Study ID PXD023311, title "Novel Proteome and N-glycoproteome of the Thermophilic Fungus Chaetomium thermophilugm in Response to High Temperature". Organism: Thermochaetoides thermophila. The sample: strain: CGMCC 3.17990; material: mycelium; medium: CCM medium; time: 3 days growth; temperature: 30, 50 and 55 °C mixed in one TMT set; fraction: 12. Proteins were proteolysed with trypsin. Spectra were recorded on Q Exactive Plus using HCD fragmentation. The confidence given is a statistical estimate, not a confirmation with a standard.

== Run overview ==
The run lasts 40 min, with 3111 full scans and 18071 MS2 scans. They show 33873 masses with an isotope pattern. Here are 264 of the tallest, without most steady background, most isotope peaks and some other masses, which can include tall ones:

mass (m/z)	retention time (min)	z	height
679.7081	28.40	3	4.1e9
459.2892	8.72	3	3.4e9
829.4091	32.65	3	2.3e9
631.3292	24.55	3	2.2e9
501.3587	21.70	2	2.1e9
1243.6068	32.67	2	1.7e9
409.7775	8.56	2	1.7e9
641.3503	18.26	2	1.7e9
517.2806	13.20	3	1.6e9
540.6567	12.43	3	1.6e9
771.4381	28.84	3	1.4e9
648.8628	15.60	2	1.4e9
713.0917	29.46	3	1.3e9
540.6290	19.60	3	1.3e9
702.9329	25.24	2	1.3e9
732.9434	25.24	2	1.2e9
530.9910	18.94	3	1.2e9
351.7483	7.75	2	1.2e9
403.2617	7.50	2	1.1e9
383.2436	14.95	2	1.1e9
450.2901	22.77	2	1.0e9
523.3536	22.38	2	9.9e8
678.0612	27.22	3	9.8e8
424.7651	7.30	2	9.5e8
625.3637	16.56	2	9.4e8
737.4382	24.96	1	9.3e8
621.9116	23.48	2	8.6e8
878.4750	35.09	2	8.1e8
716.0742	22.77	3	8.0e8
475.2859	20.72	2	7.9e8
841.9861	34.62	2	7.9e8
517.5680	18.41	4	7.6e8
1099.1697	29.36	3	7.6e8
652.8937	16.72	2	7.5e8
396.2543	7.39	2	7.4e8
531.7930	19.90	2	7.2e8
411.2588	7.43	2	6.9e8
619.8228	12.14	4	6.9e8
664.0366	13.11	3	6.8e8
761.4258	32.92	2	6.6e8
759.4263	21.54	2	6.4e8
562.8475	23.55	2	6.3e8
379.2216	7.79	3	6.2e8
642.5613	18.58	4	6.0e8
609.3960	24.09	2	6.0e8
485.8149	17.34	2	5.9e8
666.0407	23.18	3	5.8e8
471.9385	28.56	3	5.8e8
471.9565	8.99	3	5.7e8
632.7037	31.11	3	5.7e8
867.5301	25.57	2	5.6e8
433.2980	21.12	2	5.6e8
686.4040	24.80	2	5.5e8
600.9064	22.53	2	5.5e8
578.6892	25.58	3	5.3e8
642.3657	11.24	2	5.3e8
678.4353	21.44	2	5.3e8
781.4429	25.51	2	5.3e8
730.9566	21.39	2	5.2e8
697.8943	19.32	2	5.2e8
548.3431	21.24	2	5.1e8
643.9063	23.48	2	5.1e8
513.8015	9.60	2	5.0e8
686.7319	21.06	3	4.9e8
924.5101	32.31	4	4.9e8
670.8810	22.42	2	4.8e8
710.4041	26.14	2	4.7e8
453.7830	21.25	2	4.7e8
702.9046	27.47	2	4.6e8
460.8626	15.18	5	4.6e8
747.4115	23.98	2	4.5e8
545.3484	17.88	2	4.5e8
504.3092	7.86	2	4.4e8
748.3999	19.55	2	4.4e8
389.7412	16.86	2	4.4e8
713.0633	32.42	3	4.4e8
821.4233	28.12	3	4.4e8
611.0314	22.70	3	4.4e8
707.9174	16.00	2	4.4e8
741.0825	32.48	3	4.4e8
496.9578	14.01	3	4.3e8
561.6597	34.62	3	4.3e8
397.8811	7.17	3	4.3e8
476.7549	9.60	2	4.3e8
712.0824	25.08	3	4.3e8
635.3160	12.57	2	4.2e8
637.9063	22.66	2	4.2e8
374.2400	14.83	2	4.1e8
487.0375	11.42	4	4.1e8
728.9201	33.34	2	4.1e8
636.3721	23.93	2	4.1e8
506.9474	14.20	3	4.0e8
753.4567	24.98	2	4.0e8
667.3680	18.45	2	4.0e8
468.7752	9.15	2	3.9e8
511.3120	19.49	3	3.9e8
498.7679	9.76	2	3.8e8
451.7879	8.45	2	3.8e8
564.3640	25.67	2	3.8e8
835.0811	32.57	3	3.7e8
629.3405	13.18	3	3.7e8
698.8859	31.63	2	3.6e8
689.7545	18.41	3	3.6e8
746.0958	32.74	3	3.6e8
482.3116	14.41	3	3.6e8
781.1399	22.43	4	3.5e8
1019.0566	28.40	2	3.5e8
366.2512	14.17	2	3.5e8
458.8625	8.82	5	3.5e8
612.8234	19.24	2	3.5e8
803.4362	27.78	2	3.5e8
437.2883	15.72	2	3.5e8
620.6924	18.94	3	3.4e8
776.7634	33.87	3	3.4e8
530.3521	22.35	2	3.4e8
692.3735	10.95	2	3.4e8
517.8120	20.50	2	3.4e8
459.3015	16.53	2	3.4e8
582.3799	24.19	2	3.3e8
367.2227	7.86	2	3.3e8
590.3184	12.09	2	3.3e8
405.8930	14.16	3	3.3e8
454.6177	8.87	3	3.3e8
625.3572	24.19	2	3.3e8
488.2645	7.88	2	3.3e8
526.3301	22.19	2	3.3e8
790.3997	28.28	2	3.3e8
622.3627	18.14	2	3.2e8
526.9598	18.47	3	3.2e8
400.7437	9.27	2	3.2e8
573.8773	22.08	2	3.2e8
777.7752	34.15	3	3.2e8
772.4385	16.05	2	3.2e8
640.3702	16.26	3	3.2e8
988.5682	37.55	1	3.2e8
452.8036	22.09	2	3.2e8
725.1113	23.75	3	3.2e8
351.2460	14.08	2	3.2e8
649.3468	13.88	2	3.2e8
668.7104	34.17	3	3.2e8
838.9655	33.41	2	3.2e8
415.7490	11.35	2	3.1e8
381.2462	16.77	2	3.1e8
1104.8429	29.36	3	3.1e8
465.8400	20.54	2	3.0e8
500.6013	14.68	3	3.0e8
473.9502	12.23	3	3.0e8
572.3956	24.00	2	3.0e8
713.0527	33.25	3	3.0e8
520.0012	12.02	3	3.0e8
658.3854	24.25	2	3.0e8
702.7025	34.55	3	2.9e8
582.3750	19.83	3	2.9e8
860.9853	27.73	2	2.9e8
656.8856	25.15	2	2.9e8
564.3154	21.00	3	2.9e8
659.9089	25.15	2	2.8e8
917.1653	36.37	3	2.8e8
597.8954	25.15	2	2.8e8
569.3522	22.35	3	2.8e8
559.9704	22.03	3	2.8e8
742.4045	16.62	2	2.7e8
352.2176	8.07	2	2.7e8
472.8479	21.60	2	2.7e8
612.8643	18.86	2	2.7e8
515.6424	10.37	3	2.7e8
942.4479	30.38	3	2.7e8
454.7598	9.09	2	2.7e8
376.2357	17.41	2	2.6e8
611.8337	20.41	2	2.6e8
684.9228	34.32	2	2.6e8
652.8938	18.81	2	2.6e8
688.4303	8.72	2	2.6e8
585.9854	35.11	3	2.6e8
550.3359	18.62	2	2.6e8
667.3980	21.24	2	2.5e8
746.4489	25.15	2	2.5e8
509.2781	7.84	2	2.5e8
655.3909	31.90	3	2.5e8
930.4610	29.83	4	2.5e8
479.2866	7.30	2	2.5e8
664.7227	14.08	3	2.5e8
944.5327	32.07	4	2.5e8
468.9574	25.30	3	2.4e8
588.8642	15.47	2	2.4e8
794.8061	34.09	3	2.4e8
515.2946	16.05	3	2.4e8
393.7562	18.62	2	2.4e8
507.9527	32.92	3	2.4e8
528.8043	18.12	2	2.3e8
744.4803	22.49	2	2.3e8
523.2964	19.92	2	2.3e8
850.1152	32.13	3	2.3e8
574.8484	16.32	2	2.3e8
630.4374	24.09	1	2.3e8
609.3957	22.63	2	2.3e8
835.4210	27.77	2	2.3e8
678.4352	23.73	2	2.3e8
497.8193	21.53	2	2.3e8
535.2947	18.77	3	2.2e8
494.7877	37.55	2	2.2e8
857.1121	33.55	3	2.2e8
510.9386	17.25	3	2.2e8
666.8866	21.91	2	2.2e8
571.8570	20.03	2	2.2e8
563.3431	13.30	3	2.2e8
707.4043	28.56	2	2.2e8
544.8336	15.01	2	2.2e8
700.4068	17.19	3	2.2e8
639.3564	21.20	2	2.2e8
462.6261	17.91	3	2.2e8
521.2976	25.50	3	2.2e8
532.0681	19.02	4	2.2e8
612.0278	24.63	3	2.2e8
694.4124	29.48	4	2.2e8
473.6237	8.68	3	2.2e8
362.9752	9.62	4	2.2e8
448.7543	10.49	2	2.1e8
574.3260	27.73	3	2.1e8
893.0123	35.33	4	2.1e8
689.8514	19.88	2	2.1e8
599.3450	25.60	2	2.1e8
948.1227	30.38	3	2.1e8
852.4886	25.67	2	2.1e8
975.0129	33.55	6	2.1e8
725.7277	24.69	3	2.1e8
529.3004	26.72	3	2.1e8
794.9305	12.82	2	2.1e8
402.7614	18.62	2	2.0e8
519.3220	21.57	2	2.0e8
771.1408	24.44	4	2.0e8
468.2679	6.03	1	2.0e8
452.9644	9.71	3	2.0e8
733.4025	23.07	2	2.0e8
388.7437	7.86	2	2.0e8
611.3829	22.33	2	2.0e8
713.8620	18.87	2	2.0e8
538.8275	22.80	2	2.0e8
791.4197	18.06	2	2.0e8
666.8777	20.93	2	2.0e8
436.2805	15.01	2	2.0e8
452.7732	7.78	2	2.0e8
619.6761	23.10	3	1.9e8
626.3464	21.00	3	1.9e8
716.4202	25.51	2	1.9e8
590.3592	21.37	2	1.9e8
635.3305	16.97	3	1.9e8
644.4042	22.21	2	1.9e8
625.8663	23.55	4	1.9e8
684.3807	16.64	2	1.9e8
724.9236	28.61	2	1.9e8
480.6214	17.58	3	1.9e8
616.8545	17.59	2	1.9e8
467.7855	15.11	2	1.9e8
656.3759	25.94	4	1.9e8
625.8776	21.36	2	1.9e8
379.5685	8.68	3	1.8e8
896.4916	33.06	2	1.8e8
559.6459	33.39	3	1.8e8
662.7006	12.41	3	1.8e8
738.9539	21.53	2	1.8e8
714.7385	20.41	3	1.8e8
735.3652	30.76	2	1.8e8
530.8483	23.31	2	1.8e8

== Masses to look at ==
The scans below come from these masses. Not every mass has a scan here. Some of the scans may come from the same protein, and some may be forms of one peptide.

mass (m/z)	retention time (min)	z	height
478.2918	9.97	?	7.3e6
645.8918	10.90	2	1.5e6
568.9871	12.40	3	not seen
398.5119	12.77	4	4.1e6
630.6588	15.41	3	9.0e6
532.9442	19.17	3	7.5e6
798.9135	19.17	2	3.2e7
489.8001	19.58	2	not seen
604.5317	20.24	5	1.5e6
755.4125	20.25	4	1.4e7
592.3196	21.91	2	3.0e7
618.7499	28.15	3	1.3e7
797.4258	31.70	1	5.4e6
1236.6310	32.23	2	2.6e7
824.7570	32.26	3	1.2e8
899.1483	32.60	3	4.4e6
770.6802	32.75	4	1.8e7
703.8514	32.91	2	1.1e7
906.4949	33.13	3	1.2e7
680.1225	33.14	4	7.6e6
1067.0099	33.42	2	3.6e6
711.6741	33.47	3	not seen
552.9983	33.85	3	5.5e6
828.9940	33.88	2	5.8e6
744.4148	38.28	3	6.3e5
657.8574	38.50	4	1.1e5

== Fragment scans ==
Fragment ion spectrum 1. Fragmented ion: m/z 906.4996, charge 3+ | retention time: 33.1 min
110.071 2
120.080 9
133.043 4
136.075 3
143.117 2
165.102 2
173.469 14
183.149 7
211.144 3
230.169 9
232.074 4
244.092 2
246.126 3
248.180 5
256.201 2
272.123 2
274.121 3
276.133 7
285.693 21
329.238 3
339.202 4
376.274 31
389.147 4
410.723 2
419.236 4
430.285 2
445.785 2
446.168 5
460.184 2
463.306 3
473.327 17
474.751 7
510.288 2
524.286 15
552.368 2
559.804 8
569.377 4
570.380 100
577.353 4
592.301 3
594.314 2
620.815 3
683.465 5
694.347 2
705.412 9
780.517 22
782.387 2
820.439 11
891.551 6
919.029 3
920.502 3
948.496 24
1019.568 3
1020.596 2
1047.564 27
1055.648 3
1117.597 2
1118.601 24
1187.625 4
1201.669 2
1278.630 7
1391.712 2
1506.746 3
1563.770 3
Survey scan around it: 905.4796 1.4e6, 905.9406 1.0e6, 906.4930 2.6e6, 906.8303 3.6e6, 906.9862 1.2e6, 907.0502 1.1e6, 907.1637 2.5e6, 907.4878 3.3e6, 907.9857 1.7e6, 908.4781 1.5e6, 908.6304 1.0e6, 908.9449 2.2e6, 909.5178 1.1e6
First choice: (+229.16)-VTFQDQVAC(+57.02)LDGVFQPIPPK(+229.16)
Reliability: highly likely, 90%
Not ruled out: none
What each peak is: 120.080 = imm(F); 133.043 = imm(C(cam)); 183.149 = PI-28 internal; 211.144 = PI internal; 230.169 = intact tag; 232.074 = AC(+57.02) internal; 244.092 = QD internal; 246.126 = C(+57.02)L-28 internal; 272.123 = DGV internal; 274.121 = C(+57.02)L internal; 276.133 = FQ internal; 285.693 = y3^2; 329.238 = b1; 339.202 = QPI internal; 376.274 = y1; 389.147 = C(+57.02)LD internal; 430.285 = b2; 446.168 = C(+57.02)LDG internal; 460.184 = AC(+57.02)LD internal; 473.327 = y2; 552.368 = y3-18; 570.380 = y3; 577.353 = b3; 683.465 = y4; 705.412 = b4; 780.517 = y5; 820.439 = b5; 891.551 = y6-17; 920.502 = a6; 948.496 = b6; 1019.568 = a7; 1047.564 = b7; 1055.648 = y7; 1118.601 = b8; 1278.630 = b9; 1391.712 = b10; 1506.746 = b11; 1563.770 = b12

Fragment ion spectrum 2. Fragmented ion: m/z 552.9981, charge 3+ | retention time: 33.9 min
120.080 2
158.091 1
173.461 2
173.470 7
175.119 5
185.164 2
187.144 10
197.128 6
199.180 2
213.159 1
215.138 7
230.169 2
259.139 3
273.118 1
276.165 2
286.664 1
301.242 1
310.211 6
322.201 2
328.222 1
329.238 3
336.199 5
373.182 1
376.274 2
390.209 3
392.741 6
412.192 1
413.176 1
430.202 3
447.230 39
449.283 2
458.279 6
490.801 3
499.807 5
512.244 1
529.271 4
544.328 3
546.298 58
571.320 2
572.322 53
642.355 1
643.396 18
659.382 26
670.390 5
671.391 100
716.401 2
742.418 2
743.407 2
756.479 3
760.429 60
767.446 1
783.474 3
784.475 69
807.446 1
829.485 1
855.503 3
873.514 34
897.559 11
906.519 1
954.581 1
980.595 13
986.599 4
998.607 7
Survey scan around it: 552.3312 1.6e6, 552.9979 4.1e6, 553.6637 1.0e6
First choice: (+229.16)-VENVLITLVGNTR
Reliability: almost certain, 99%
Not ruled out: none
What each peak is: 158.091 = y1-17; 175.119 = y1; 185.164 = VL-28 internal; 187.144 = IT-28 internal; 197.128 = IT-18 internal; 213.159 = VL internal; 215.138 = IT internal; 230.169 = intact tag; 259.139 = y2-17; 273.118 = GNT internal; 276.165 = y2; 301.242 = a1; 310.211 = LIT-18 internal; 328.222 = LIT internal; 329.238 = b1; 373.182 = y3-17; 390.209 = y3; 430.202 = y4-17; 447.230 = y4; 458.279 = b2; 529.271 = y5-17; 544.328 = a3; 546.298 = y5; 572.322 = b3; 642.355 = y6-17; 643.396 = a4; 659.382 = y6; 671.391 = b4; 742.418 = y7-18; 743.407 = y7-17; 756.479 = a5; 760.429 = y7; 767.446 = b5-17; 784.475 = b5; 855.503 = y8-18; 873.514 = y8; 897.559 = b6; 980.595 = b7-18; 986.599 = y9; 998.607 = b7

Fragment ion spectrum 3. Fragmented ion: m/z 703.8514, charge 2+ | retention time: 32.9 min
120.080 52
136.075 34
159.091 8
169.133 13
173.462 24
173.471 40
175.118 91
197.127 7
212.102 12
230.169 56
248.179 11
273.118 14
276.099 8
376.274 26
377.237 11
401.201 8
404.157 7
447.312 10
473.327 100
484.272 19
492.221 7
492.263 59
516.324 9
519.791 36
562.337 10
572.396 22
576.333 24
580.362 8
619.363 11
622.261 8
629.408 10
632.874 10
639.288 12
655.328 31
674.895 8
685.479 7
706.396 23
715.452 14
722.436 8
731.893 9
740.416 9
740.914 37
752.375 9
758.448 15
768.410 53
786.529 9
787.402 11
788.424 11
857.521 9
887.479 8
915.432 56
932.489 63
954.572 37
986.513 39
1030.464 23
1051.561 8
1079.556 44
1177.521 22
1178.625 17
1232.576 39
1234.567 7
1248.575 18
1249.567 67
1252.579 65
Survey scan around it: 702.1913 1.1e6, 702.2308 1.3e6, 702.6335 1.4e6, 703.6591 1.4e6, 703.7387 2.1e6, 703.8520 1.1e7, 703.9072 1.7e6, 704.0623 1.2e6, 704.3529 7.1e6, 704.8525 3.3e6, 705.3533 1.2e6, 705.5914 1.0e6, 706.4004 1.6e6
First choice: (+229.16)-FDYIFAMDR
Reliability: almost certain, 99%
Not ruled out: none
What each peak is: 120.080 = imm(F); 136.075 = imm(Y); 175.118 = y1; 230.169 = intact tag; 273.118 = y2-17; 377.237 = b1; 404.157 = y3-17; 492.221 = y4; 492.263 = b2; 622.261 = y5-17; 639.288 = y5; 655.328 = b3; 740.416 = a4; 752.375 = y6; 768.410 = b4; 915.432 = y7; 986.513 = b6; 1030.464 = y8; 1232.576 = b8

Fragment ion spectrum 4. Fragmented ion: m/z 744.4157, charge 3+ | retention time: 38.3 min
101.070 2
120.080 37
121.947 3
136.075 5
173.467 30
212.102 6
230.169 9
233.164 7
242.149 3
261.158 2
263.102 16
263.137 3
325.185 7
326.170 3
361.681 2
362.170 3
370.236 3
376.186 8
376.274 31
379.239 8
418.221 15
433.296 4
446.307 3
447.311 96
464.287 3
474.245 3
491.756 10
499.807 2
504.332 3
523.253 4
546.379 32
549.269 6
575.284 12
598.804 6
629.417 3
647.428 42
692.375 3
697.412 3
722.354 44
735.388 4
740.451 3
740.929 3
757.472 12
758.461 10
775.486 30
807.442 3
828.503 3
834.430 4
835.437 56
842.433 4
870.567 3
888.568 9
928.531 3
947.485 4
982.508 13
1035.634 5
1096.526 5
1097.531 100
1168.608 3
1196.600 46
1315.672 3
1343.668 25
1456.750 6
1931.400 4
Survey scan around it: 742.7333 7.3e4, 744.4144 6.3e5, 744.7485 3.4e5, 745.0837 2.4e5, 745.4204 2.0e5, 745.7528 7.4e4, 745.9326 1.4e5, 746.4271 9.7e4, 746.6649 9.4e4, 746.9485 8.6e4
First choice: (+229.16)-DTEFLFDVFIQTVAK(+229.16)
Reliability: almost certain, 99%
Not ruled out: none
What each peak is: 101.070 = imm(Q); 120.080 = imm(F); 230.169 = intact tag; 233.164 = FL-28 internal; 242.149 = IQ internal; 261.158 = FL internal; 263.102 = FD internal; 362.170 = FDV internal; 376.186 = LFD internal; 376.274 = y1; 379.239 = y5-18^2; 447.311 = y2; 523.253 = FLFD internal; 546.379 = y3; 575.284 = b3; 629.417 = y4-18; 647.428 = y4; 722.354 = b4; 757.472 = y5-18; 758.461 = y5-17; 775.486 = y5; 807.442 = a5; 835.437 = b5; 888.568 = y6; 982.508 = b6; 1035.634 = y7; 1097.531 = b7; 1168.608 = a8; 1196.600 = b8; 1315.672 = a9; 1343.668 = b9; 1456.750 = b10

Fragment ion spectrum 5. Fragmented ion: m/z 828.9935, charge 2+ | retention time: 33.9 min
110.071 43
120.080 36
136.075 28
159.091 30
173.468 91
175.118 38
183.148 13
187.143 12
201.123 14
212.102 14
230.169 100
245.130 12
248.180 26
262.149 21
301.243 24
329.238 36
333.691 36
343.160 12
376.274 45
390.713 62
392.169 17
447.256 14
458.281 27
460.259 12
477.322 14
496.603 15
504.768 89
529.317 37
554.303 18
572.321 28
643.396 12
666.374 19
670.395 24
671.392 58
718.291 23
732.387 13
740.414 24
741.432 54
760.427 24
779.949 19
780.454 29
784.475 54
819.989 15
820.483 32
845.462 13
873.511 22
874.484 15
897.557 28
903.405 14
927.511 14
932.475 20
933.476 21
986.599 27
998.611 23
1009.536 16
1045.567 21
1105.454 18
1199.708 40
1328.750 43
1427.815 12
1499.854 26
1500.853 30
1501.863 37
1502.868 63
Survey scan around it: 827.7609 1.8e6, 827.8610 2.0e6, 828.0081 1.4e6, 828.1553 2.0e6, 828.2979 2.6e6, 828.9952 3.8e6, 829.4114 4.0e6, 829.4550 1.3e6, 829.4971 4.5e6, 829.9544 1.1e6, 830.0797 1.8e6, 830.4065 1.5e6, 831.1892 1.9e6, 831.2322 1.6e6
Same neutral mass as scan 2, at another charge and at about the same time. Recurring here: scan 2's b4, b5, b6, b7, y1, y7, y8 and y9.
First choice: (+229.16)-VENVLITLVGNTR
Reliability: almost certain, 99%
Not ruled out: none
What each peak is: 175.118 = y1; 230.169 = intact tag; 301.243 = a1; 329.238 = b1; 343.160 = ENV internal; 458.281 = b2; 572.321 = b3; 643.396 = a4; 671.392 = b4; 760.427 = y7; 784.475 = b5; 819.989 = prec-18^2; 820.483 = prec-17^2; 873.511 = y8; 897.557 = b6; 986.599 = y9; 998.611 = b7; 1199.708 = y11; 1328.750 = y12

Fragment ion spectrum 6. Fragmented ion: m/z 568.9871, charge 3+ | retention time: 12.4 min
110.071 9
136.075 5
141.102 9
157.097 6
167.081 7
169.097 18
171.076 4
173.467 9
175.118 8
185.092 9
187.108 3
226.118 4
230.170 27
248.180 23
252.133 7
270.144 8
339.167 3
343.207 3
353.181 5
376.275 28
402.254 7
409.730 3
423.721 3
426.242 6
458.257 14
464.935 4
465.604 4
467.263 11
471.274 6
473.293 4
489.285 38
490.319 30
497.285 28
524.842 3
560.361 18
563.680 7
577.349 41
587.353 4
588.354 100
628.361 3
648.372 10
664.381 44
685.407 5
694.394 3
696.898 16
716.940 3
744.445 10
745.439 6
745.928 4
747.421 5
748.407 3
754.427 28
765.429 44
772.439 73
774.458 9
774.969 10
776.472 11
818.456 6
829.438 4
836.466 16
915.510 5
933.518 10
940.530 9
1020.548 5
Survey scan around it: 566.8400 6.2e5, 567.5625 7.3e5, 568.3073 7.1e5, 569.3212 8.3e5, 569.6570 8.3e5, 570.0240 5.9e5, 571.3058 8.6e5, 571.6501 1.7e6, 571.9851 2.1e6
First choice: (+229.16)-TASVPSPATSSNK(+229.16)
Reliability: almost certain, 99%
Not ruled out: none
What each peak is: 141.102 = PA-28 internal; 157.097 = PS-28 internal; 167.081 = PS-18 internal; 169.097 = PA internal; 185.092 = PS internal; 187.108 = SV internal; 230.170 = intact tag; 252.133 = PAT-18 internal; 270.144 = PAT internal; 353.181 = PSPA internal; 376.275 = y1; 402.254 = b2; 409.730 = y6-18^2; 458.257 = y7-18^2; 467.263 = y7^2; 471.274 = b3-18; 473.293 = y2-17; 489.285 = b3; 490.319 = y2; 560.361 = a4; 577.349 = y3; 588.354 = b4; 664.381 = y4; 685.407 = b5; 744.445 = a6; 747.421 = y5-18; 748.407 = y5-17; 754.427 = b6-18; 765.429 = y5; 772.439 = b6; 818.456 = y6-18; 836.466 = y6; 915.510 = y7-18; 933.518 = y7; 940.530 = b8; 1020.548 = y8

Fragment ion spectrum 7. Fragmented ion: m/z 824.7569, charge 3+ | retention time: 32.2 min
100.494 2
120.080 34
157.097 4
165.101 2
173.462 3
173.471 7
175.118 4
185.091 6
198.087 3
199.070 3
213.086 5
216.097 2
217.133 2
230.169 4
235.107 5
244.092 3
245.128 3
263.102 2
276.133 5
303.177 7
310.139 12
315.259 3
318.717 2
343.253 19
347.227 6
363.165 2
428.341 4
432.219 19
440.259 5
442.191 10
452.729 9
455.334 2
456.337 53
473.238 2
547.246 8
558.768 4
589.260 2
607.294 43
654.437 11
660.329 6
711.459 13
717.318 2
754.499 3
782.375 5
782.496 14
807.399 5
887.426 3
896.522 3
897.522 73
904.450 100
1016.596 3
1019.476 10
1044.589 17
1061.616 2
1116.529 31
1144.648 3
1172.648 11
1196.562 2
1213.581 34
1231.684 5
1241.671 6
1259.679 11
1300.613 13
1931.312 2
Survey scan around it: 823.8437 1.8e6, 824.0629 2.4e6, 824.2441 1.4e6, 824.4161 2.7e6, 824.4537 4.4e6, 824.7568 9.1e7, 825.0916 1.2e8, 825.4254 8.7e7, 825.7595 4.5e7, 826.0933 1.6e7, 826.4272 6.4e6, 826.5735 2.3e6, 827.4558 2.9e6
First choice: (+229.16)-LIPTGADFQSPPDPFIDEGAR
Reliability: almost certain, 99%
Not ruled out: none
What each peak is: 120.080 = imm(F); 157.097 = SP-28 internal; 175.118 = y1; 185.091 = SP internal; 198.087 = QS-18 internal; 213.086 = PD internal; 216.097 = QS internal; 217.133 = PF-28 internal; 230.169 = intact tag; 235.107 = DF-28 internal; 244.092 = GAD internal; 245.128 = PF internal; 263.102 = DF internal; 276.133 = FQ internal; 303.177 = y3; 310.139 = PPD internal; 315.259 = a1; 343.253 = b1; 363.165 = FQS internal; 428.341 = a2; 432.219 = y4; 442.191 = PTGAD internal; 452.729 = y8^2; 456.337 = b2; 473.238 = DPFI internal; 547.246 = y5; 558.768 = y10^2; 589.260 = PTGADF internal; 607.294 = y11^2; 654.437 = b4; 660.329 = y6; 711.459 = b5; 754.499 = a6; 782.496 = b6; 807.399 = y7; 887.426 = y8-17; 897.522 = b7; 904.450 = y8; 1016.596 = a8; 1019.476 = y9; 1044.589 = b8; 1116.529 = y10; 1144.648 = a9; 1172.648 = b9; 1196.562 = y11-17; 1213.581 = y11; 1231.684 = a10; 1241.671 = b10-18; 1259.679 = b10; 1300.613 = y12

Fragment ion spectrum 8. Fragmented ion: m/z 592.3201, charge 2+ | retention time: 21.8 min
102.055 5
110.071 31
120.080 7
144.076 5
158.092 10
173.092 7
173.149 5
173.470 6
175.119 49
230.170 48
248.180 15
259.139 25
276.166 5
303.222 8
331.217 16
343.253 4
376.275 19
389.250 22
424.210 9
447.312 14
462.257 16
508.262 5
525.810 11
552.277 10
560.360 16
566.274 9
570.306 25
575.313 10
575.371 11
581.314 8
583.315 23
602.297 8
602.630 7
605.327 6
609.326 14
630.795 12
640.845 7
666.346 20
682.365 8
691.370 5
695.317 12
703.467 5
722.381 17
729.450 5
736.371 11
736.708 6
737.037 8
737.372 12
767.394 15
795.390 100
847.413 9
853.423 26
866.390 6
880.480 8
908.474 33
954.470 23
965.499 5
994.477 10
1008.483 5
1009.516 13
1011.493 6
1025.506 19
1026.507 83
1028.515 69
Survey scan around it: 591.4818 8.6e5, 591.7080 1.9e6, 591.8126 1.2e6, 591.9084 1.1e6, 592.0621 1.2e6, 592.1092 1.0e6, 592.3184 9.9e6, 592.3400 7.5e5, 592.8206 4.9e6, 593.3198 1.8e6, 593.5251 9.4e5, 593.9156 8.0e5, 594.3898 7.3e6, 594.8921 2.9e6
First choice: (+229.16)-TMFGEITR
Reliability: almost certain, 99%
Not ruled out: none
What each peak is: 102.055 = imm(E); 120.080 = imm(F); 158.092 = y1-17; 175.119 = y1; 230.170 = intact tag; 259.139 = y2-17; 276.166 = y2; 303.222 = a1; 331.217 = b1; 389.250 = y3; 462.257 = b2; 575.313 = y5; 583.315 = prec-18^2; 609.326 = b3; 666.346 = b4; 722.381 = y6; 767.394 = a5; 795.390 = b5; 853.423 = y7; 880.480 = a6; 908.474 = b6; 1009.516 = b7

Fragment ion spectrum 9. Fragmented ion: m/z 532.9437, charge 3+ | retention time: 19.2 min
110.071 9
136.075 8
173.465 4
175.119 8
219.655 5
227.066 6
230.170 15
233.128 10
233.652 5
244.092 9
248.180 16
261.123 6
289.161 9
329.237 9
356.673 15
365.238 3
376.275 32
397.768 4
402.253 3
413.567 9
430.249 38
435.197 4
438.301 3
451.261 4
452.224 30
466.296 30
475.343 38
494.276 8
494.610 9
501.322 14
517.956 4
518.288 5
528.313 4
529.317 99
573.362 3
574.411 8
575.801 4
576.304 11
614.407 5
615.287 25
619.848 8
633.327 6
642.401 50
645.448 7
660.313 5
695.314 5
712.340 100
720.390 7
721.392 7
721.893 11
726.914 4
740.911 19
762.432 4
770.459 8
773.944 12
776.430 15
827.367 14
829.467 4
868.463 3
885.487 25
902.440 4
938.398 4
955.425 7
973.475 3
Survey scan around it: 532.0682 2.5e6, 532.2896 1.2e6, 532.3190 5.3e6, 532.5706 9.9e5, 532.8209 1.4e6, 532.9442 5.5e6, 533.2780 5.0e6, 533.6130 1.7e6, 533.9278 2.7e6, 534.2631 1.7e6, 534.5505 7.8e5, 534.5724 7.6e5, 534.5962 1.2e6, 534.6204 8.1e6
First choice: (+229.16)-AEVIQDPYYGGR
Reliability: almost certain, 99%
Not ruled out: none
What each peak is: 136.075 = imm(Y); 175.119 = y1; 230.170 = intact tag; 233.128 = PY-28 internal; 244.092 = QD internal; 261.123 = PY internal; 289.161 = y3; 356.673 = y6^2; 402.253 = a2; 430.249 = b2; 435.197 = y4-17; 452.224 = y4; 501.322 = a3; 529.317 = b3; 614.407 = a4; 615.287 = y5; 642.401 = b4; 695.314 = y6-17; 712.340 = y6; 770.459 = b5; 827.367 = y7; 868.463 = b6-17; 885.487 = b6; 938.398 = y8-17; 955.425 = y8

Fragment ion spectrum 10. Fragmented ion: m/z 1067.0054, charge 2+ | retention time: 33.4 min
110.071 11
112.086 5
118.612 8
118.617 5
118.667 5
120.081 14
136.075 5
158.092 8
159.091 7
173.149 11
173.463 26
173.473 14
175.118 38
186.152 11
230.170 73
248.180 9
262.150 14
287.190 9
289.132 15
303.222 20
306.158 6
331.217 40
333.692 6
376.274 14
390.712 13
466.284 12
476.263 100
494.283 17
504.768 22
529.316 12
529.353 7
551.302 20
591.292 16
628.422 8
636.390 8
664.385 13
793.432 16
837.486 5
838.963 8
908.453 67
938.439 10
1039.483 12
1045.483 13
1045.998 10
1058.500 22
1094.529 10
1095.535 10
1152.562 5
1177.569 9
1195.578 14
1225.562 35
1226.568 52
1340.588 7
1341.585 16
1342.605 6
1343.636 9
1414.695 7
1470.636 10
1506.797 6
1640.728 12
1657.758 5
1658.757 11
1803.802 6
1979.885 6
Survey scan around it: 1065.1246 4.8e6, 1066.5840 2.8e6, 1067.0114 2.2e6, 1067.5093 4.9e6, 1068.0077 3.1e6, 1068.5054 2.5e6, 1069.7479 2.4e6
First choice: (+229.16)-TYGLEDWTFAEN(+0.98)GLMR
Reliability: almost certain, 99%
Not ruled out: none
What each peak is: 112.086 = imm(R-17); 120.081 = imm(F); 136.075 = imm(Y); 158.092 = y1-17; 159.091 = imm(W); 175.118 = y1; 230.170 = intact tag; 289.132 = y2-17; 303.222 = a1; 306.158 = y2; 331.217 = b1; 466.284 = a2; 476.263 = y4; 494.283 = b2; 551.302 = b3; 591.292 = y5; 636.390 = a4; 664.385 = b4; 793.432 = b5; 908.453 = b6; 938.439 = y8; 1039.483 = y9; 1058.500 = prec-17^2; 1094.529 = b7; 1095.535 = b7 iso1; 1177.569 = b8-18; 1195.578 = b8; 1225.562 = y10; 1226.568 = y10 iso1; 1340.588 = y11; 1640.728 = b12-17; 1657.758 = b12

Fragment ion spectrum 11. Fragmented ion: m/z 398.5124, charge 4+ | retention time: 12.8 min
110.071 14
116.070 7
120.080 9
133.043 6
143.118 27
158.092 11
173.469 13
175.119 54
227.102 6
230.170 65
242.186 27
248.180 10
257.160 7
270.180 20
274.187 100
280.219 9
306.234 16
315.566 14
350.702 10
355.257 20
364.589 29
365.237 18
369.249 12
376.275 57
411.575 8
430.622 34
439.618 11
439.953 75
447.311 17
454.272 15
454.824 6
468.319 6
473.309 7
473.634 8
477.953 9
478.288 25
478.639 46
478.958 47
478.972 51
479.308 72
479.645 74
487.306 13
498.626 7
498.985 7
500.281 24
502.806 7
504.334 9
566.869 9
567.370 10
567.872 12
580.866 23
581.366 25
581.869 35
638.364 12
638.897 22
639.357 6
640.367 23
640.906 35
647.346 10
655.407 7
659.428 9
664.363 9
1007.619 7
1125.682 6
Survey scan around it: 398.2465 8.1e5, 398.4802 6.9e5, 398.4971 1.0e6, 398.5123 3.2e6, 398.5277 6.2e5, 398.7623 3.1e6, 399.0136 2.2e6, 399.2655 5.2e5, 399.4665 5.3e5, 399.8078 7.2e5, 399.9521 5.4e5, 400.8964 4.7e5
First choice: (+229.16)-K(+229.16)K(+229.16)FPEVR
Reliability: more likely than not, 80%
Not ruled out: none
What each peak is: 120.080 = imm(F); 158.092 = y1-17; 175.119 = y1; 230.170 = intact tag; 257.160 = y2-17; 274.187 = y2; 315.566 = b2^3; 364.589 = b3^3; 439.953 = b5^3; 500.281 = y4; 502.806 = y6^2; 647.346 = y5; 659.428 = b5^2

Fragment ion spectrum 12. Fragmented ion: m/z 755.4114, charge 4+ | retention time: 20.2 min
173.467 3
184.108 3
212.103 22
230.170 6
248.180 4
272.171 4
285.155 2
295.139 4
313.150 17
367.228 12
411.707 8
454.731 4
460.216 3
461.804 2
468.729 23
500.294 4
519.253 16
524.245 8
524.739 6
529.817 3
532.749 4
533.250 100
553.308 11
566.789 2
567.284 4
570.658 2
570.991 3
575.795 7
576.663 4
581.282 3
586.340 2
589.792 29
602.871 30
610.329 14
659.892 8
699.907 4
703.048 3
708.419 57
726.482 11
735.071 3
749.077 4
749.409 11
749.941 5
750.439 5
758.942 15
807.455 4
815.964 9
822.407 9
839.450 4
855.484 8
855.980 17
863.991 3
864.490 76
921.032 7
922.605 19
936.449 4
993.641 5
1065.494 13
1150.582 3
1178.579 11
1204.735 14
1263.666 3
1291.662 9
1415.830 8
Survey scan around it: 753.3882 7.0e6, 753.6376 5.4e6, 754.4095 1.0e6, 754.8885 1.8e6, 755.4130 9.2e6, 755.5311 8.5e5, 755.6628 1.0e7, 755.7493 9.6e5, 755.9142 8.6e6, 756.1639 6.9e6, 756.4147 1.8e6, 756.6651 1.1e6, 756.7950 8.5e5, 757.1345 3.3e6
First choice: (+229.16)-HWGPDNELLPNTPNPNAPVPK(+229.16)PR
Reliability: almost certain, 99%
Not ruled out: none
What each peak is: 184.108 = PN-28 internal; 212.103 = PN internal; 230.170 = intact tag; 272.171 = y2; 295.139 = PNT-18 internal; 313.150 = PNT internal; 367.228 = b1; 411.707 = b5^2; 460.216 = b6-17^2; 461.804 = y6^2; 468.729 = b6^2; 524.245 = b7-18^2; 524.739 = b7-17^2; 533.250 = b7^2; 553.308 = b2; 576.663 = y14^3; 581.282 = b8-17^2; 589.792 = b8^2; 602.871 = y9^2; 610.329 = b3; 659.892 = y10^2; 699.907 = y11-17^2; 708.419 = y11^2; 726.482 = y4; 749.941 = y12-18^2; 750.439 = y12-18^2 iso1; 758.942 = y12^2; 807.455 = y13-17^2; 815.964 = y13^2; 822.407 = b5; 855.484 = y14-18^2; 855.980 = y14-17^2; 864.490 = y14^2; 921.032 = y15^2; 922.605 = y6; 936.449 = b6; 993.641 = y7; 1065.494 = b7; 1150.582 = a8; 1178.579 = b8; 1204.735 = y9; 1263.666 = a9; 1291.662 = b9; 1415.830 = y11

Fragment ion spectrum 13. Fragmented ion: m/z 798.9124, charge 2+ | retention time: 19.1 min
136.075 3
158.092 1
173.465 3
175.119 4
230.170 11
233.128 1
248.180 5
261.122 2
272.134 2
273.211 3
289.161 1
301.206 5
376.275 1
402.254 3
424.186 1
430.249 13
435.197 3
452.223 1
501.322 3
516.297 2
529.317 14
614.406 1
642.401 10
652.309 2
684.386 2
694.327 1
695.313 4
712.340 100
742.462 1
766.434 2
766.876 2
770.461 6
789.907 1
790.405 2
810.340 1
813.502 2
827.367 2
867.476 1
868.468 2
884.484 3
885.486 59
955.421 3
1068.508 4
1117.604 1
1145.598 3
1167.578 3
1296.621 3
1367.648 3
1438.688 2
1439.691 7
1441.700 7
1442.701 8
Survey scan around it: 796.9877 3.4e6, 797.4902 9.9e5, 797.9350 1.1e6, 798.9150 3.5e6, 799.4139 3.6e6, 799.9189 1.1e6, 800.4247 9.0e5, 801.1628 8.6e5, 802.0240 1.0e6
The same neutral mass as scan 9, at another charge and at about the same time. Shared peaks include scan 9's b5, b6, y1, y3, y4, y6, y7 and y8.
First choice: (+229.16)-AEVIQDPYYGGR
Reliability: almost certain, 99%
Not ruled out: none
What each peak is: 136.075 = imm(Y); 158.092 = y1-17; 175.119 = y1; 230.170 = intact tag; 233.128 = PY-28 internal; 261.122 = PY internal; 272.134 = y3-17; 273.211 = a1; 289.161 = y3; 301.206 = b1; 402.254 = a2; 424.186 = PYY internal; 430.249 = b2; 435.197 = y4-17; 452.223 = y4; 501.322 = a3; 529.317 = b3; 614.406 = a4; 642.401 = b4; 695.313 = y6-17; 712.340 = y6; 742.462 = a5; 770.461 = b5; 789.907 = prec-18^2; 790.405 = prec-17^2; 810.340 = y7-17; 827.367 = y7; 867.476 = b6-18; 868.468 = b6-17; 885.486 = b6; 955.421 = y8; 1068.508 = y9; 1117.604 = a8; 1145.598 = b8; 1167.578 = y10; 1296.621 = y11

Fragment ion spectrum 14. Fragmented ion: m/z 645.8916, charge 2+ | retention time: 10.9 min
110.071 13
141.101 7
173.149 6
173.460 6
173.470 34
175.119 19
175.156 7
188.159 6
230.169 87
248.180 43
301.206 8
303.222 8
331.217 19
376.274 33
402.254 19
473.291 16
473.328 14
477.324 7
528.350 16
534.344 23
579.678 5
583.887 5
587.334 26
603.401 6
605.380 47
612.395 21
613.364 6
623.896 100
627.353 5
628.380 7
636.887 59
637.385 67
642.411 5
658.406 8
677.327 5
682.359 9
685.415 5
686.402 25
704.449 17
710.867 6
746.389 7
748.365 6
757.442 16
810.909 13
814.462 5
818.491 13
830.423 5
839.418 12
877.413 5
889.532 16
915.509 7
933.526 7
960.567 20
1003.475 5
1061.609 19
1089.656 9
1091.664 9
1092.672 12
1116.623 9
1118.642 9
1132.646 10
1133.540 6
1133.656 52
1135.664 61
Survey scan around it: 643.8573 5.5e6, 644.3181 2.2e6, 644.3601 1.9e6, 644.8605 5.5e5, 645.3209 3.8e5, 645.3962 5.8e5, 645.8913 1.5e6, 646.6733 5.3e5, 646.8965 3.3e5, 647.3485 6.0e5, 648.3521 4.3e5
First choice: (+229.16)-TAANVAGTK(+229.16)
Reliability: almost certain, 99%
Not ruled out: none
What each peak is: 230.169 = intact tag; 303.222 = a1; 331.217 = b1; 376.274 = y1; 402.254 = b2; 473.291 = b3; 477.324 = y2; 534.344 = y3; 587.334 = b4; 605.380 = y4; 636.887 = prec-18^2; 637.385 = prec-17^2; 658.406 = a5; 686.402 = b5; 704.449 = y5; 757.442 = b6; 814.462 = b7; 818.491 = y6; 889.532 = y7; 915.509 = b8; 960.567 = y8

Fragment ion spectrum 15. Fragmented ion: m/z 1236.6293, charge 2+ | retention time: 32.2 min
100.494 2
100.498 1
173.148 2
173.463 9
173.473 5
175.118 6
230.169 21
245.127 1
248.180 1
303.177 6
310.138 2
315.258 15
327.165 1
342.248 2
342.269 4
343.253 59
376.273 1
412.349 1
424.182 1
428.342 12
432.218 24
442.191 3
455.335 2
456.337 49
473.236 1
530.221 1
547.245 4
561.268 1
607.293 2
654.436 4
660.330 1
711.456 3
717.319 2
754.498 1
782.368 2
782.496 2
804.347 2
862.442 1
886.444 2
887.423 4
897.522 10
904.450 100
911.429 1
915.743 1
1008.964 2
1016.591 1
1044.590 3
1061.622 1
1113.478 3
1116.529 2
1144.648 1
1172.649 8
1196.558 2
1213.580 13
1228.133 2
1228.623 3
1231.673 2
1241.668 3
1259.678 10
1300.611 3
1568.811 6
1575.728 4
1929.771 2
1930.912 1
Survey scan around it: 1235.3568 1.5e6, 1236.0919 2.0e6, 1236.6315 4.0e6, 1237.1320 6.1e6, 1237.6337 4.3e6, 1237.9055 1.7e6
Same neutral mass as scan 7, in a different charge state and at about the same time. Recurring here: scan 7's y4, y5, y6, y8, y10, y11, y11^2 and y12.
First choice: (+229.16)-LIPTGADFQSPPDPFIDEGAR
Reliability: almost certain, 99%
Not ruled out: none
What each peak is: 175.118 = y1; 230.169 = intact tag; 245.127 = PF internal; 303.177 = y3; 310.138 = PPD internal; 315.258 = a1; 327.165 = PTGA internal; 343.253 = b1; 428.342 = a2; 432.218 = y4; 442.191 = PTGAD internal; 456.337 = b2; 473.236 = DPFI internal; 530.221 = y5-17; 547.245 = y5; 607.293 = y11^2; 654.436 = b4; 660.330 = y6; 711.456 = b5; 754.498 = a6; 782.496 = b6; 886.444 = y8-18; 887.423 = y8-17; 897.522 = b7; 904.450 = y8; 1008.964 = y19^2; 1016.591 = a8; 1044.590 = b8; 1116.529 = y10; 1144.648 = a9; 1172.649 = b9; 1196.558 = y11-17; 1213.580 = y11; 1241.668 = b10-18; 1259.678 = b10; 1300.611 = y12; 1568.811 = b13; 1575.728 = y14

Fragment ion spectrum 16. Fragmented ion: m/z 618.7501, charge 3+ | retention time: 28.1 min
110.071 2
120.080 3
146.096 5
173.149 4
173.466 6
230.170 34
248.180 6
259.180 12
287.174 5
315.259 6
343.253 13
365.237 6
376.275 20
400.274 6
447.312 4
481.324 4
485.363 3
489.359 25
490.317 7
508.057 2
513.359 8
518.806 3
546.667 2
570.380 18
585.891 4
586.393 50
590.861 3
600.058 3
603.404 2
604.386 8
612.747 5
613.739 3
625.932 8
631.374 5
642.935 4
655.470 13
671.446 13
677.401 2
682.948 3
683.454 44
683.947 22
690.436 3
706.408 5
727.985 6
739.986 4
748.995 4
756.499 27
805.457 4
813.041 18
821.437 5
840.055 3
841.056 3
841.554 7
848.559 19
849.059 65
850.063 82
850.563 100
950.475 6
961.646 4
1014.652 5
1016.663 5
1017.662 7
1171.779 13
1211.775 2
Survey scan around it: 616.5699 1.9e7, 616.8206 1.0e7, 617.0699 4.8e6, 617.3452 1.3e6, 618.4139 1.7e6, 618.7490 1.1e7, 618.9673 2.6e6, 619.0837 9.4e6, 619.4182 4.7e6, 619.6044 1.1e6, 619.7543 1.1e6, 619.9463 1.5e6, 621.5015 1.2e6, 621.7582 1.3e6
First choice: (+229.16)-LGLGIPLK(+229.16)DIK(+229.16)
Reliability: almost certain, 99%
Not ruled out: none
What each peak is: 230.170 = intact tag; 315.259 = a1; 343.253 = b1; 376.275 = y1; 400.274 = b2; 481.324 = y4^2; 485.363 = a3; 489.359 = y2; 513.359 = b3; 570.380 = b4; 586.393 = y6^2; 604.386 = y3; 612.747 = prec-18^3; 625.932 = b8^2; 642.935 = y7^2; 671.446 = y8^2; 727.985 = y9^2; 739.986 = b10^2; 756.499 = y10^2; 961.646 = y4; 1171.779 = y6

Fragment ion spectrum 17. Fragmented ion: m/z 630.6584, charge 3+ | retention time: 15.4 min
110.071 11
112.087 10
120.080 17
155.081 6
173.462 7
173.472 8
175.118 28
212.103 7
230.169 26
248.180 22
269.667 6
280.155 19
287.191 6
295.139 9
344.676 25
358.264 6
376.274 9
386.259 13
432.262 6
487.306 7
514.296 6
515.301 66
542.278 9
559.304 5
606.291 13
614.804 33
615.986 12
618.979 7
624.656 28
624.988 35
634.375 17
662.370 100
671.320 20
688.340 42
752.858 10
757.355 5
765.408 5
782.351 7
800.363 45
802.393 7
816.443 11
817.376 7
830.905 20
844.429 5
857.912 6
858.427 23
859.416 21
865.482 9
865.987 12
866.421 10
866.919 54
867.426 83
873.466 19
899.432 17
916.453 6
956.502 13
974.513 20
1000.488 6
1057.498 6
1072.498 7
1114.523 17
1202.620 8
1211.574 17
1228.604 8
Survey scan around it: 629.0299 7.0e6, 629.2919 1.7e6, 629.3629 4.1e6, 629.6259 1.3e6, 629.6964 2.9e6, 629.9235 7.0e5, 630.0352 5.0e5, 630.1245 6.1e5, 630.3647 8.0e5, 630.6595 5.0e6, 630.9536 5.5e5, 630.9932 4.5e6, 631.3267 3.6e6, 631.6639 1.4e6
First choice: (+229.16)-GVEFPGGTVEENNRR
Reliability: almost certain, 99%
Not ruled out: none
What each peak is: 112.087 = imm(R-17); 120.080 = imm(F); 155.081 = PG internal; 175.118 = y1; 212.103 = PGG internal; 230.169 = intact tag; 280.155 = y4^2; 287.191 = b1; 344.676 = y5^2; 358.264 = a2; 386.259 = b2; 487.306 = a3; 515.301 = b3; 542.278 = y4-17; 559.304 = y4; 606.291 = y11-17^2; 614.804 = y11^2; 624.656 = prec-18^3; 624.988 = prec-17^3; 634.375 = a4; 662.370 = b4; 671.320 = y5-17; 688.340 = y5; 752.858 = y13^2; 800.363 = y6-17; 802.393 = y14^2; 816.443 = b6; 858.427 = b14^2; 873.466 = b7; 899.432 = y7-17; 916.453 = y7; 956.502 = b8-18; 974.513 = b8; 1057.498 = y9-17; 1114.523 = y10-17; 1202.620 = b10; 1211.574 = y11-17; 1228.604 = y11

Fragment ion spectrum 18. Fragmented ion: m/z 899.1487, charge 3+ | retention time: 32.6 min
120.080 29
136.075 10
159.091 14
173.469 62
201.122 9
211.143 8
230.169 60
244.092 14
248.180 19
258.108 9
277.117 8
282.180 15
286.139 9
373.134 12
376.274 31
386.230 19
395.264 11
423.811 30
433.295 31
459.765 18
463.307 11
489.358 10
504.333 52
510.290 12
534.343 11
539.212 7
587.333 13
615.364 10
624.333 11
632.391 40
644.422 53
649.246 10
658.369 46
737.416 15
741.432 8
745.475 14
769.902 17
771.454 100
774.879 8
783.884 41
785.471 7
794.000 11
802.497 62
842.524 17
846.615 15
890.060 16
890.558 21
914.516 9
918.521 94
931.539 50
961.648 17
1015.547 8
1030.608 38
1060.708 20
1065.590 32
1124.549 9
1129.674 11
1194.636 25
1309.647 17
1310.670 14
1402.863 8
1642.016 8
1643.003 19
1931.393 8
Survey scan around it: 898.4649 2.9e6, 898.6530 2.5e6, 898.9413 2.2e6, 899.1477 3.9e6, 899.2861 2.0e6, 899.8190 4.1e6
First choice: no reliable match

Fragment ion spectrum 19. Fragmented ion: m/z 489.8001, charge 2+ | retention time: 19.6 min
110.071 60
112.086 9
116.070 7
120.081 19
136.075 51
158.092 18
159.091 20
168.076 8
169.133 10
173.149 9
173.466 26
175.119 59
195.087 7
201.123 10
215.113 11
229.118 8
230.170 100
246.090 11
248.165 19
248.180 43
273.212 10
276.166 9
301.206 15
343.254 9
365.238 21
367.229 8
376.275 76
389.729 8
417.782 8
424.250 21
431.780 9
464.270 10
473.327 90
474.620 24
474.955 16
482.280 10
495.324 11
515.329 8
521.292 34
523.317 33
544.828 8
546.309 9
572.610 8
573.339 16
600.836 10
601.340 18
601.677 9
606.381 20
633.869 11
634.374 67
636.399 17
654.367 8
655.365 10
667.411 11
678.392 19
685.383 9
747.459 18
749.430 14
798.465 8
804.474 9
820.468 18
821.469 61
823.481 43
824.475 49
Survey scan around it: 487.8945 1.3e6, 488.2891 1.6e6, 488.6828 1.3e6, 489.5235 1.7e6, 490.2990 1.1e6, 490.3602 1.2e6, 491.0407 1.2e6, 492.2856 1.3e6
First choice: (+229.16)-AYGILGR
Reliability: almost certain, 99%
Not ruled out: none
What each peak is: 112.086 = imm(R-17); 136.075 = imm(Y); 158.092 = y1-17; 175.119 = y1; 215.113 = y2-17; 230.170 = intact tag; 273.212 = a1; 301.206 = b1; 464.270 = b2; 515.329 = y5; 521.292 = b3; 606.381 = a4; 634.374 = b4; 678.392 = y6; 747.459 = b5; 804.474 = b6

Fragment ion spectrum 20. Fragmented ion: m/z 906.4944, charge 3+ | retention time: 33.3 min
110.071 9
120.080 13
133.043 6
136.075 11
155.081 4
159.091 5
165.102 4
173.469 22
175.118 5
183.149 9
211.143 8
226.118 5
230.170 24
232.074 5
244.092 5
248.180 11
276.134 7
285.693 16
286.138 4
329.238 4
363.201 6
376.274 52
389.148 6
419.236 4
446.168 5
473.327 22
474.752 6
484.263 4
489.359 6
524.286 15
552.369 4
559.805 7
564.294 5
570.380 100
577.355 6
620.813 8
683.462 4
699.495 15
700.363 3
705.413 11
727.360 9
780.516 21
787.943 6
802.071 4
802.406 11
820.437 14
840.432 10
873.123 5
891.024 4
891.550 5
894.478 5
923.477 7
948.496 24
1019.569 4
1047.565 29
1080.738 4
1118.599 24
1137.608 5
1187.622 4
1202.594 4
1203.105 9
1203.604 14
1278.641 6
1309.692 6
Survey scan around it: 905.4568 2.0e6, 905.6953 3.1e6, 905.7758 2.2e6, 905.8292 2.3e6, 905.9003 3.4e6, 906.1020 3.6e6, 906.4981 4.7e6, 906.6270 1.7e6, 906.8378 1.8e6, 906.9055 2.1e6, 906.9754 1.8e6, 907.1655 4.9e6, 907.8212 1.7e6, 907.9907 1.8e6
The same precursor as scan 1 and at about the same time. The peaks in common include that scan's b8, b9, y1, y2, y3, y3^2, y4 and y5.
First choice: (+229.16)-VTFQDQVAC(+57.02)LDGVFQPIPPK(+229.16)
Reliability: almost certain, 99%
Not ruled out: none
What each peak is: 120.080 = imm(F); 133.043 = imm(C(cam)); 183.149 = PI-28 internal; 211.143 = PI internal; 226.118 = QP internal; 230.170 = intact tag; 232.074 = AC(+57.02) internal; 244.092 = QD internal; 276.134 = FQ internal; 285.693 = y3^2; 286.138 = LDG internal; 329.238 = b1; 376.274 = y1; 389.148 = C(+57.02)LD internal; 446.168 = C(+57.02)LDG internal; 473.327 = y2; 552.369 = y3-18; 570.380 = y3; 577.355 = b3; 683.462 = y4; 705.413 = b4; 780.516 = y5; 820.437 = b5; 891.550 = y6-17; 948.496 = b6; 1019.569 = a7; 1047.565 = b7; 1118.599 = b8; 1278.641 = b9

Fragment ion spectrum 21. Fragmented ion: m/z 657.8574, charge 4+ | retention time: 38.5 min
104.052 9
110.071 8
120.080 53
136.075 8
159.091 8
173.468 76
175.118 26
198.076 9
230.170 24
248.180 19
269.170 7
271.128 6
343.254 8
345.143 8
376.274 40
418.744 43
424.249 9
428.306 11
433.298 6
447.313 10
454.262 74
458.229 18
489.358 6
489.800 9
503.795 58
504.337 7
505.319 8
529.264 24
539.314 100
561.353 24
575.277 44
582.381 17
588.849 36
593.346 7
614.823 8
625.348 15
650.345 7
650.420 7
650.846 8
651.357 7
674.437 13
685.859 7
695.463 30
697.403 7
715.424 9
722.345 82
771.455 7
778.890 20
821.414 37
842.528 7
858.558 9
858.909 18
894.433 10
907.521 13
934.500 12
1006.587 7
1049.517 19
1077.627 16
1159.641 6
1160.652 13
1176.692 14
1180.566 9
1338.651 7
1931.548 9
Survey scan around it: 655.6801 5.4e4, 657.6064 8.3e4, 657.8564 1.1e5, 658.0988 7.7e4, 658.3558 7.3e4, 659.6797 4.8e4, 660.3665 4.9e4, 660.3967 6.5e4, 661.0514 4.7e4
First choice: (+229.16)-GHLLADAVAVIGTMDLVFGEVDR picked at isotope +1
Reliability: almost certain, 99%
Not ruled out: none
What each peak is: 104.052 = imm(M); 110.071 = imm(H); 120.080 = imm(F); 175.118 = y1; 230.170 = intact tag; 269.170 = b3^2; 418.744 = b6^2; 424.249 = b2; 454.262 = b7^2; 503.795 = b8^2; 539.314 = b9^2; 575.277 = y5; 588.849 = b10^2; 650.420 = b4; 715.424 = b13-18^2; 722.345 = y6; 821.414 = y7; 907.521 = b7; 934.500 = y8; 1006.587 = b8; 1049.517 = y9; 1077.627 = b9; 1176.692 = b10; 1180.566 = y10

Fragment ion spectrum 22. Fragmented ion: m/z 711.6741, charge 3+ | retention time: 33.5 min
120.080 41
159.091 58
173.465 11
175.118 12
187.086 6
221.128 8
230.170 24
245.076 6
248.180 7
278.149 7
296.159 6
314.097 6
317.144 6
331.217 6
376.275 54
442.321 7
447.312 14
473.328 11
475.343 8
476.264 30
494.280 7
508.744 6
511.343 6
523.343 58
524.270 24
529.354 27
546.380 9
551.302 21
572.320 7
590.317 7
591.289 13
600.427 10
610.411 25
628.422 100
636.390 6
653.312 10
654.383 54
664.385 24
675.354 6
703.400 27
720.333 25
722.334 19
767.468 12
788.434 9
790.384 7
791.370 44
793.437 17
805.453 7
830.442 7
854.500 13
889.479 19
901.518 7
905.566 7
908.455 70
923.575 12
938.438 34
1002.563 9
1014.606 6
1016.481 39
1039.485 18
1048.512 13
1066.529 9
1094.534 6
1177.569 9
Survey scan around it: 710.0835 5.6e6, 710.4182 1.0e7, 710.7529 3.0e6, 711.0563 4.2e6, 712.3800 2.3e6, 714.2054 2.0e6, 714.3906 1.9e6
Same neutral mass as scan 10, in a different charge state and at about the same time. The peaks in common include scan 10's b4, b6, b7, y1, y4, y5, y8 and y9.
First choice: (+229.16)-TYGLEDWTFAEN(+0.98)GLMR
Reliability: almost certain, 98%
Not ruled out: none
What each peak is: 120.080 = imm(F); 159.091 = imm(W); 175.118 = y1; 230.170 = intact tag; 331.217 = b1; 476.264 = y4; 494.280 = b2; 551.302 = b3; 591.289 = y5; 636.390 = a4; 664.385 = b4; 720.333 = y6; 791.370 = y7; 908.455 = b6; 938.438 = y8; 1039.485 = y9; 1094.534 = b7; 1177.569 = b8-18

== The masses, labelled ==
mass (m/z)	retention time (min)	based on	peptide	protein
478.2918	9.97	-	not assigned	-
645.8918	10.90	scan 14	(+229.16)-TAANVAGTK(+229.16)	Periodic tryptophan protein 2-like protein (G0SF93)
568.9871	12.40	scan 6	(+229.16)-TASVPSPATSSNK(+229.16)	DENN domain-containing protein (G0S048)
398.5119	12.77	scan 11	(+229.16)-K(+229.16)K(+229.16)FPEVR (uncertain)	Periodic tryptophan protein 2-like protein (G0SF93), if the peptide is right
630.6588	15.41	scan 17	(+229.16)-GVEFPGGTVEENNRR	Pyrimidine-specific carbamoyl phosphate synthase-aspartate carbamoyl transferase (G0S583)
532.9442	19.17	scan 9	(+229.16)-AEVIQDPYYGGR	Low molecular weight phosphotyrosine protein phosphatase-like protein (G0SEI7)
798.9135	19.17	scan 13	(+229.16)-AEVIQDPYYGGR	Low molecular weight phosphotyrosine protein phosphatase-like protein (G0SEI7)
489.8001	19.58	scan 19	(+229.16)-AYGILGR	DENN domain-containing protein (G0S048)
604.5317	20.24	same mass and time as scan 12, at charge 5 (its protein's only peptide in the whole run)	(+229.16)-HWGPDNELLPNTPNPNAPVPK(+229.16)PR	Uncharacterized protein (G0SBM1) (rests on one peptide)
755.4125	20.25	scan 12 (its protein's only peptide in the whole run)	(+229.16)-HWGPDNELLPNTPNPNAPVPK(+229.16)PR	Uncharacterized protein (G0SBM1) (rests on one peptide)
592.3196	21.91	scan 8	(+229.16)-TMFGEITR	NADH-ubiquinone oxidoreductase 49 kDa subunit-like protein (G0SCG0)
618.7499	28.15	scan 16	(+229.16)-LGLGIPLK(+229.16)DIK(+229.16)	Pyrimidine-specific carbamoyl phosphate synthase-aspartate carbamoyl transferase (G0S583)
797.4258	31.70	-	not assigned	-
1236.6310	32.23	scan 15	(+229.16)-LIPTGADFQSPPDPFIDEGAR	NADH-ubiquinone oxidoreductase 49 kDa subunit-like protein (G0SCG0)
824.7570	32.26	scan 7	(+229.16)-LIPTGADFQSPPDPFIDEGAR	NADH-ubiquinone oxidoreductase 49 kDa subunit-like protein (G0SCG0)
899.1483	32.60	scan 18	not assigned	-
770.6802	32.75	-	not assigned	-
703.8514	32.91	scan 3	(+229.16)-FDYIFAMDR	Low molecular weight phosphotyrosine protein phosphatase-like protein (G0SEI7)
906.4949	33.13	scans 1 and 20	(+229.16)-VTFQDQVAC(+57.02)LDGVFQPIPPK(+229.16)	Pyrimidine-specific carbamoyl phosphate synthase-aspartate carbamoyl transferase (G0S583)
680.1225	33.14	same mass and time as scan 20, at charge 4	(+229.16)-VTFQDQVAC(+57.02)LDGVFQPIPPK(+229.16)	Pyrimidine-specific carbamoyl phosphate synthase-aspartate carbamoyl transferase (G0S583)
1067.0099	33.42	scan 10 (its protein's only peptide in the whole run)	(+229.16)-TYGLEDWTFAEN(+0.98)GLMR	DUF1348-domain-containing protein (G0S1P6) (rests on one peptide)
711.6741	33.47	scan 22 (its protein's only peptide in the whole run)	(+229.16)-TYGLEDWTFAEN(+0.98)GLMR	DUF1348-domain-containing protein (G0S1P6) (rests on one peptide)
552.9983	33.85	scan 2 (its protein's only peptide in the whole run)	(+229.16)-VENVLITLVGNTR	non-specific serine/threonine protein kinase (G0S5N5) (rests on one peptide)
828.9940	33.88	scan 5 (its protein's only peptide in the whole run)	(+229.16)-VENVLITLVGNTR	non-specific serine/threonine protein kinase (G0S5N5) (rests on one peptide)
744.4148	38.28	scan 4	(+229.16)-DTEFLFDVFIQTVAK(+229.16)	Pyrimidine-specific carbamoyl phosphate synthase-aspartate carbamoyl transferase (G0S583)
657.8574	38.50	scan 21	(+229.16)-GHLLADAVAVIGTMDLVFGEVDR picked at isotope +1	NADH-ubiquinone oxidoreductase 49 kDa subunit-like protein (G0SCG0)

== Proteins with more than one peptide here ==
- Scans 1, 4, 16, 17 and 20: 4 peptides of Pyrimidine-specific carbamoyl phosphate synthase-aspartate carbamoyl transferase (CTHT_0032600, G0S583, Chaetomium thermophilum). These scans cover residues 410-424, 435-449, 769-779 and 1831-1850 of its 2253 residues.
- Scans 3, 9 and 13: 2 peptides of Low molecular weight phosphotyrosine protein phosphatase-like protein (CTHT_0063890, G0SEI7, Chaetomium thermophilum). These scans cover residues 62-70 and 103-114 of its 145 residues.
- Scans 6 and 19: 2 peptides of DENN domain-containing protein (CTHT_0008730, G0S048, Chaetomium thermophilum). These scans cover residues 439-445 and 1082-1094 of its 1156 residues.
- Scans 7, 8, 15 and 21: 3 peptides of NADH-ubiquinone oxidoreductase 49 kDa subunit-like protein (CTHT_0057080, G0SCG0, Chaetomium thermophilum). These scans cover residues 68-88, 208-215 and 484-506 of its 506 residues.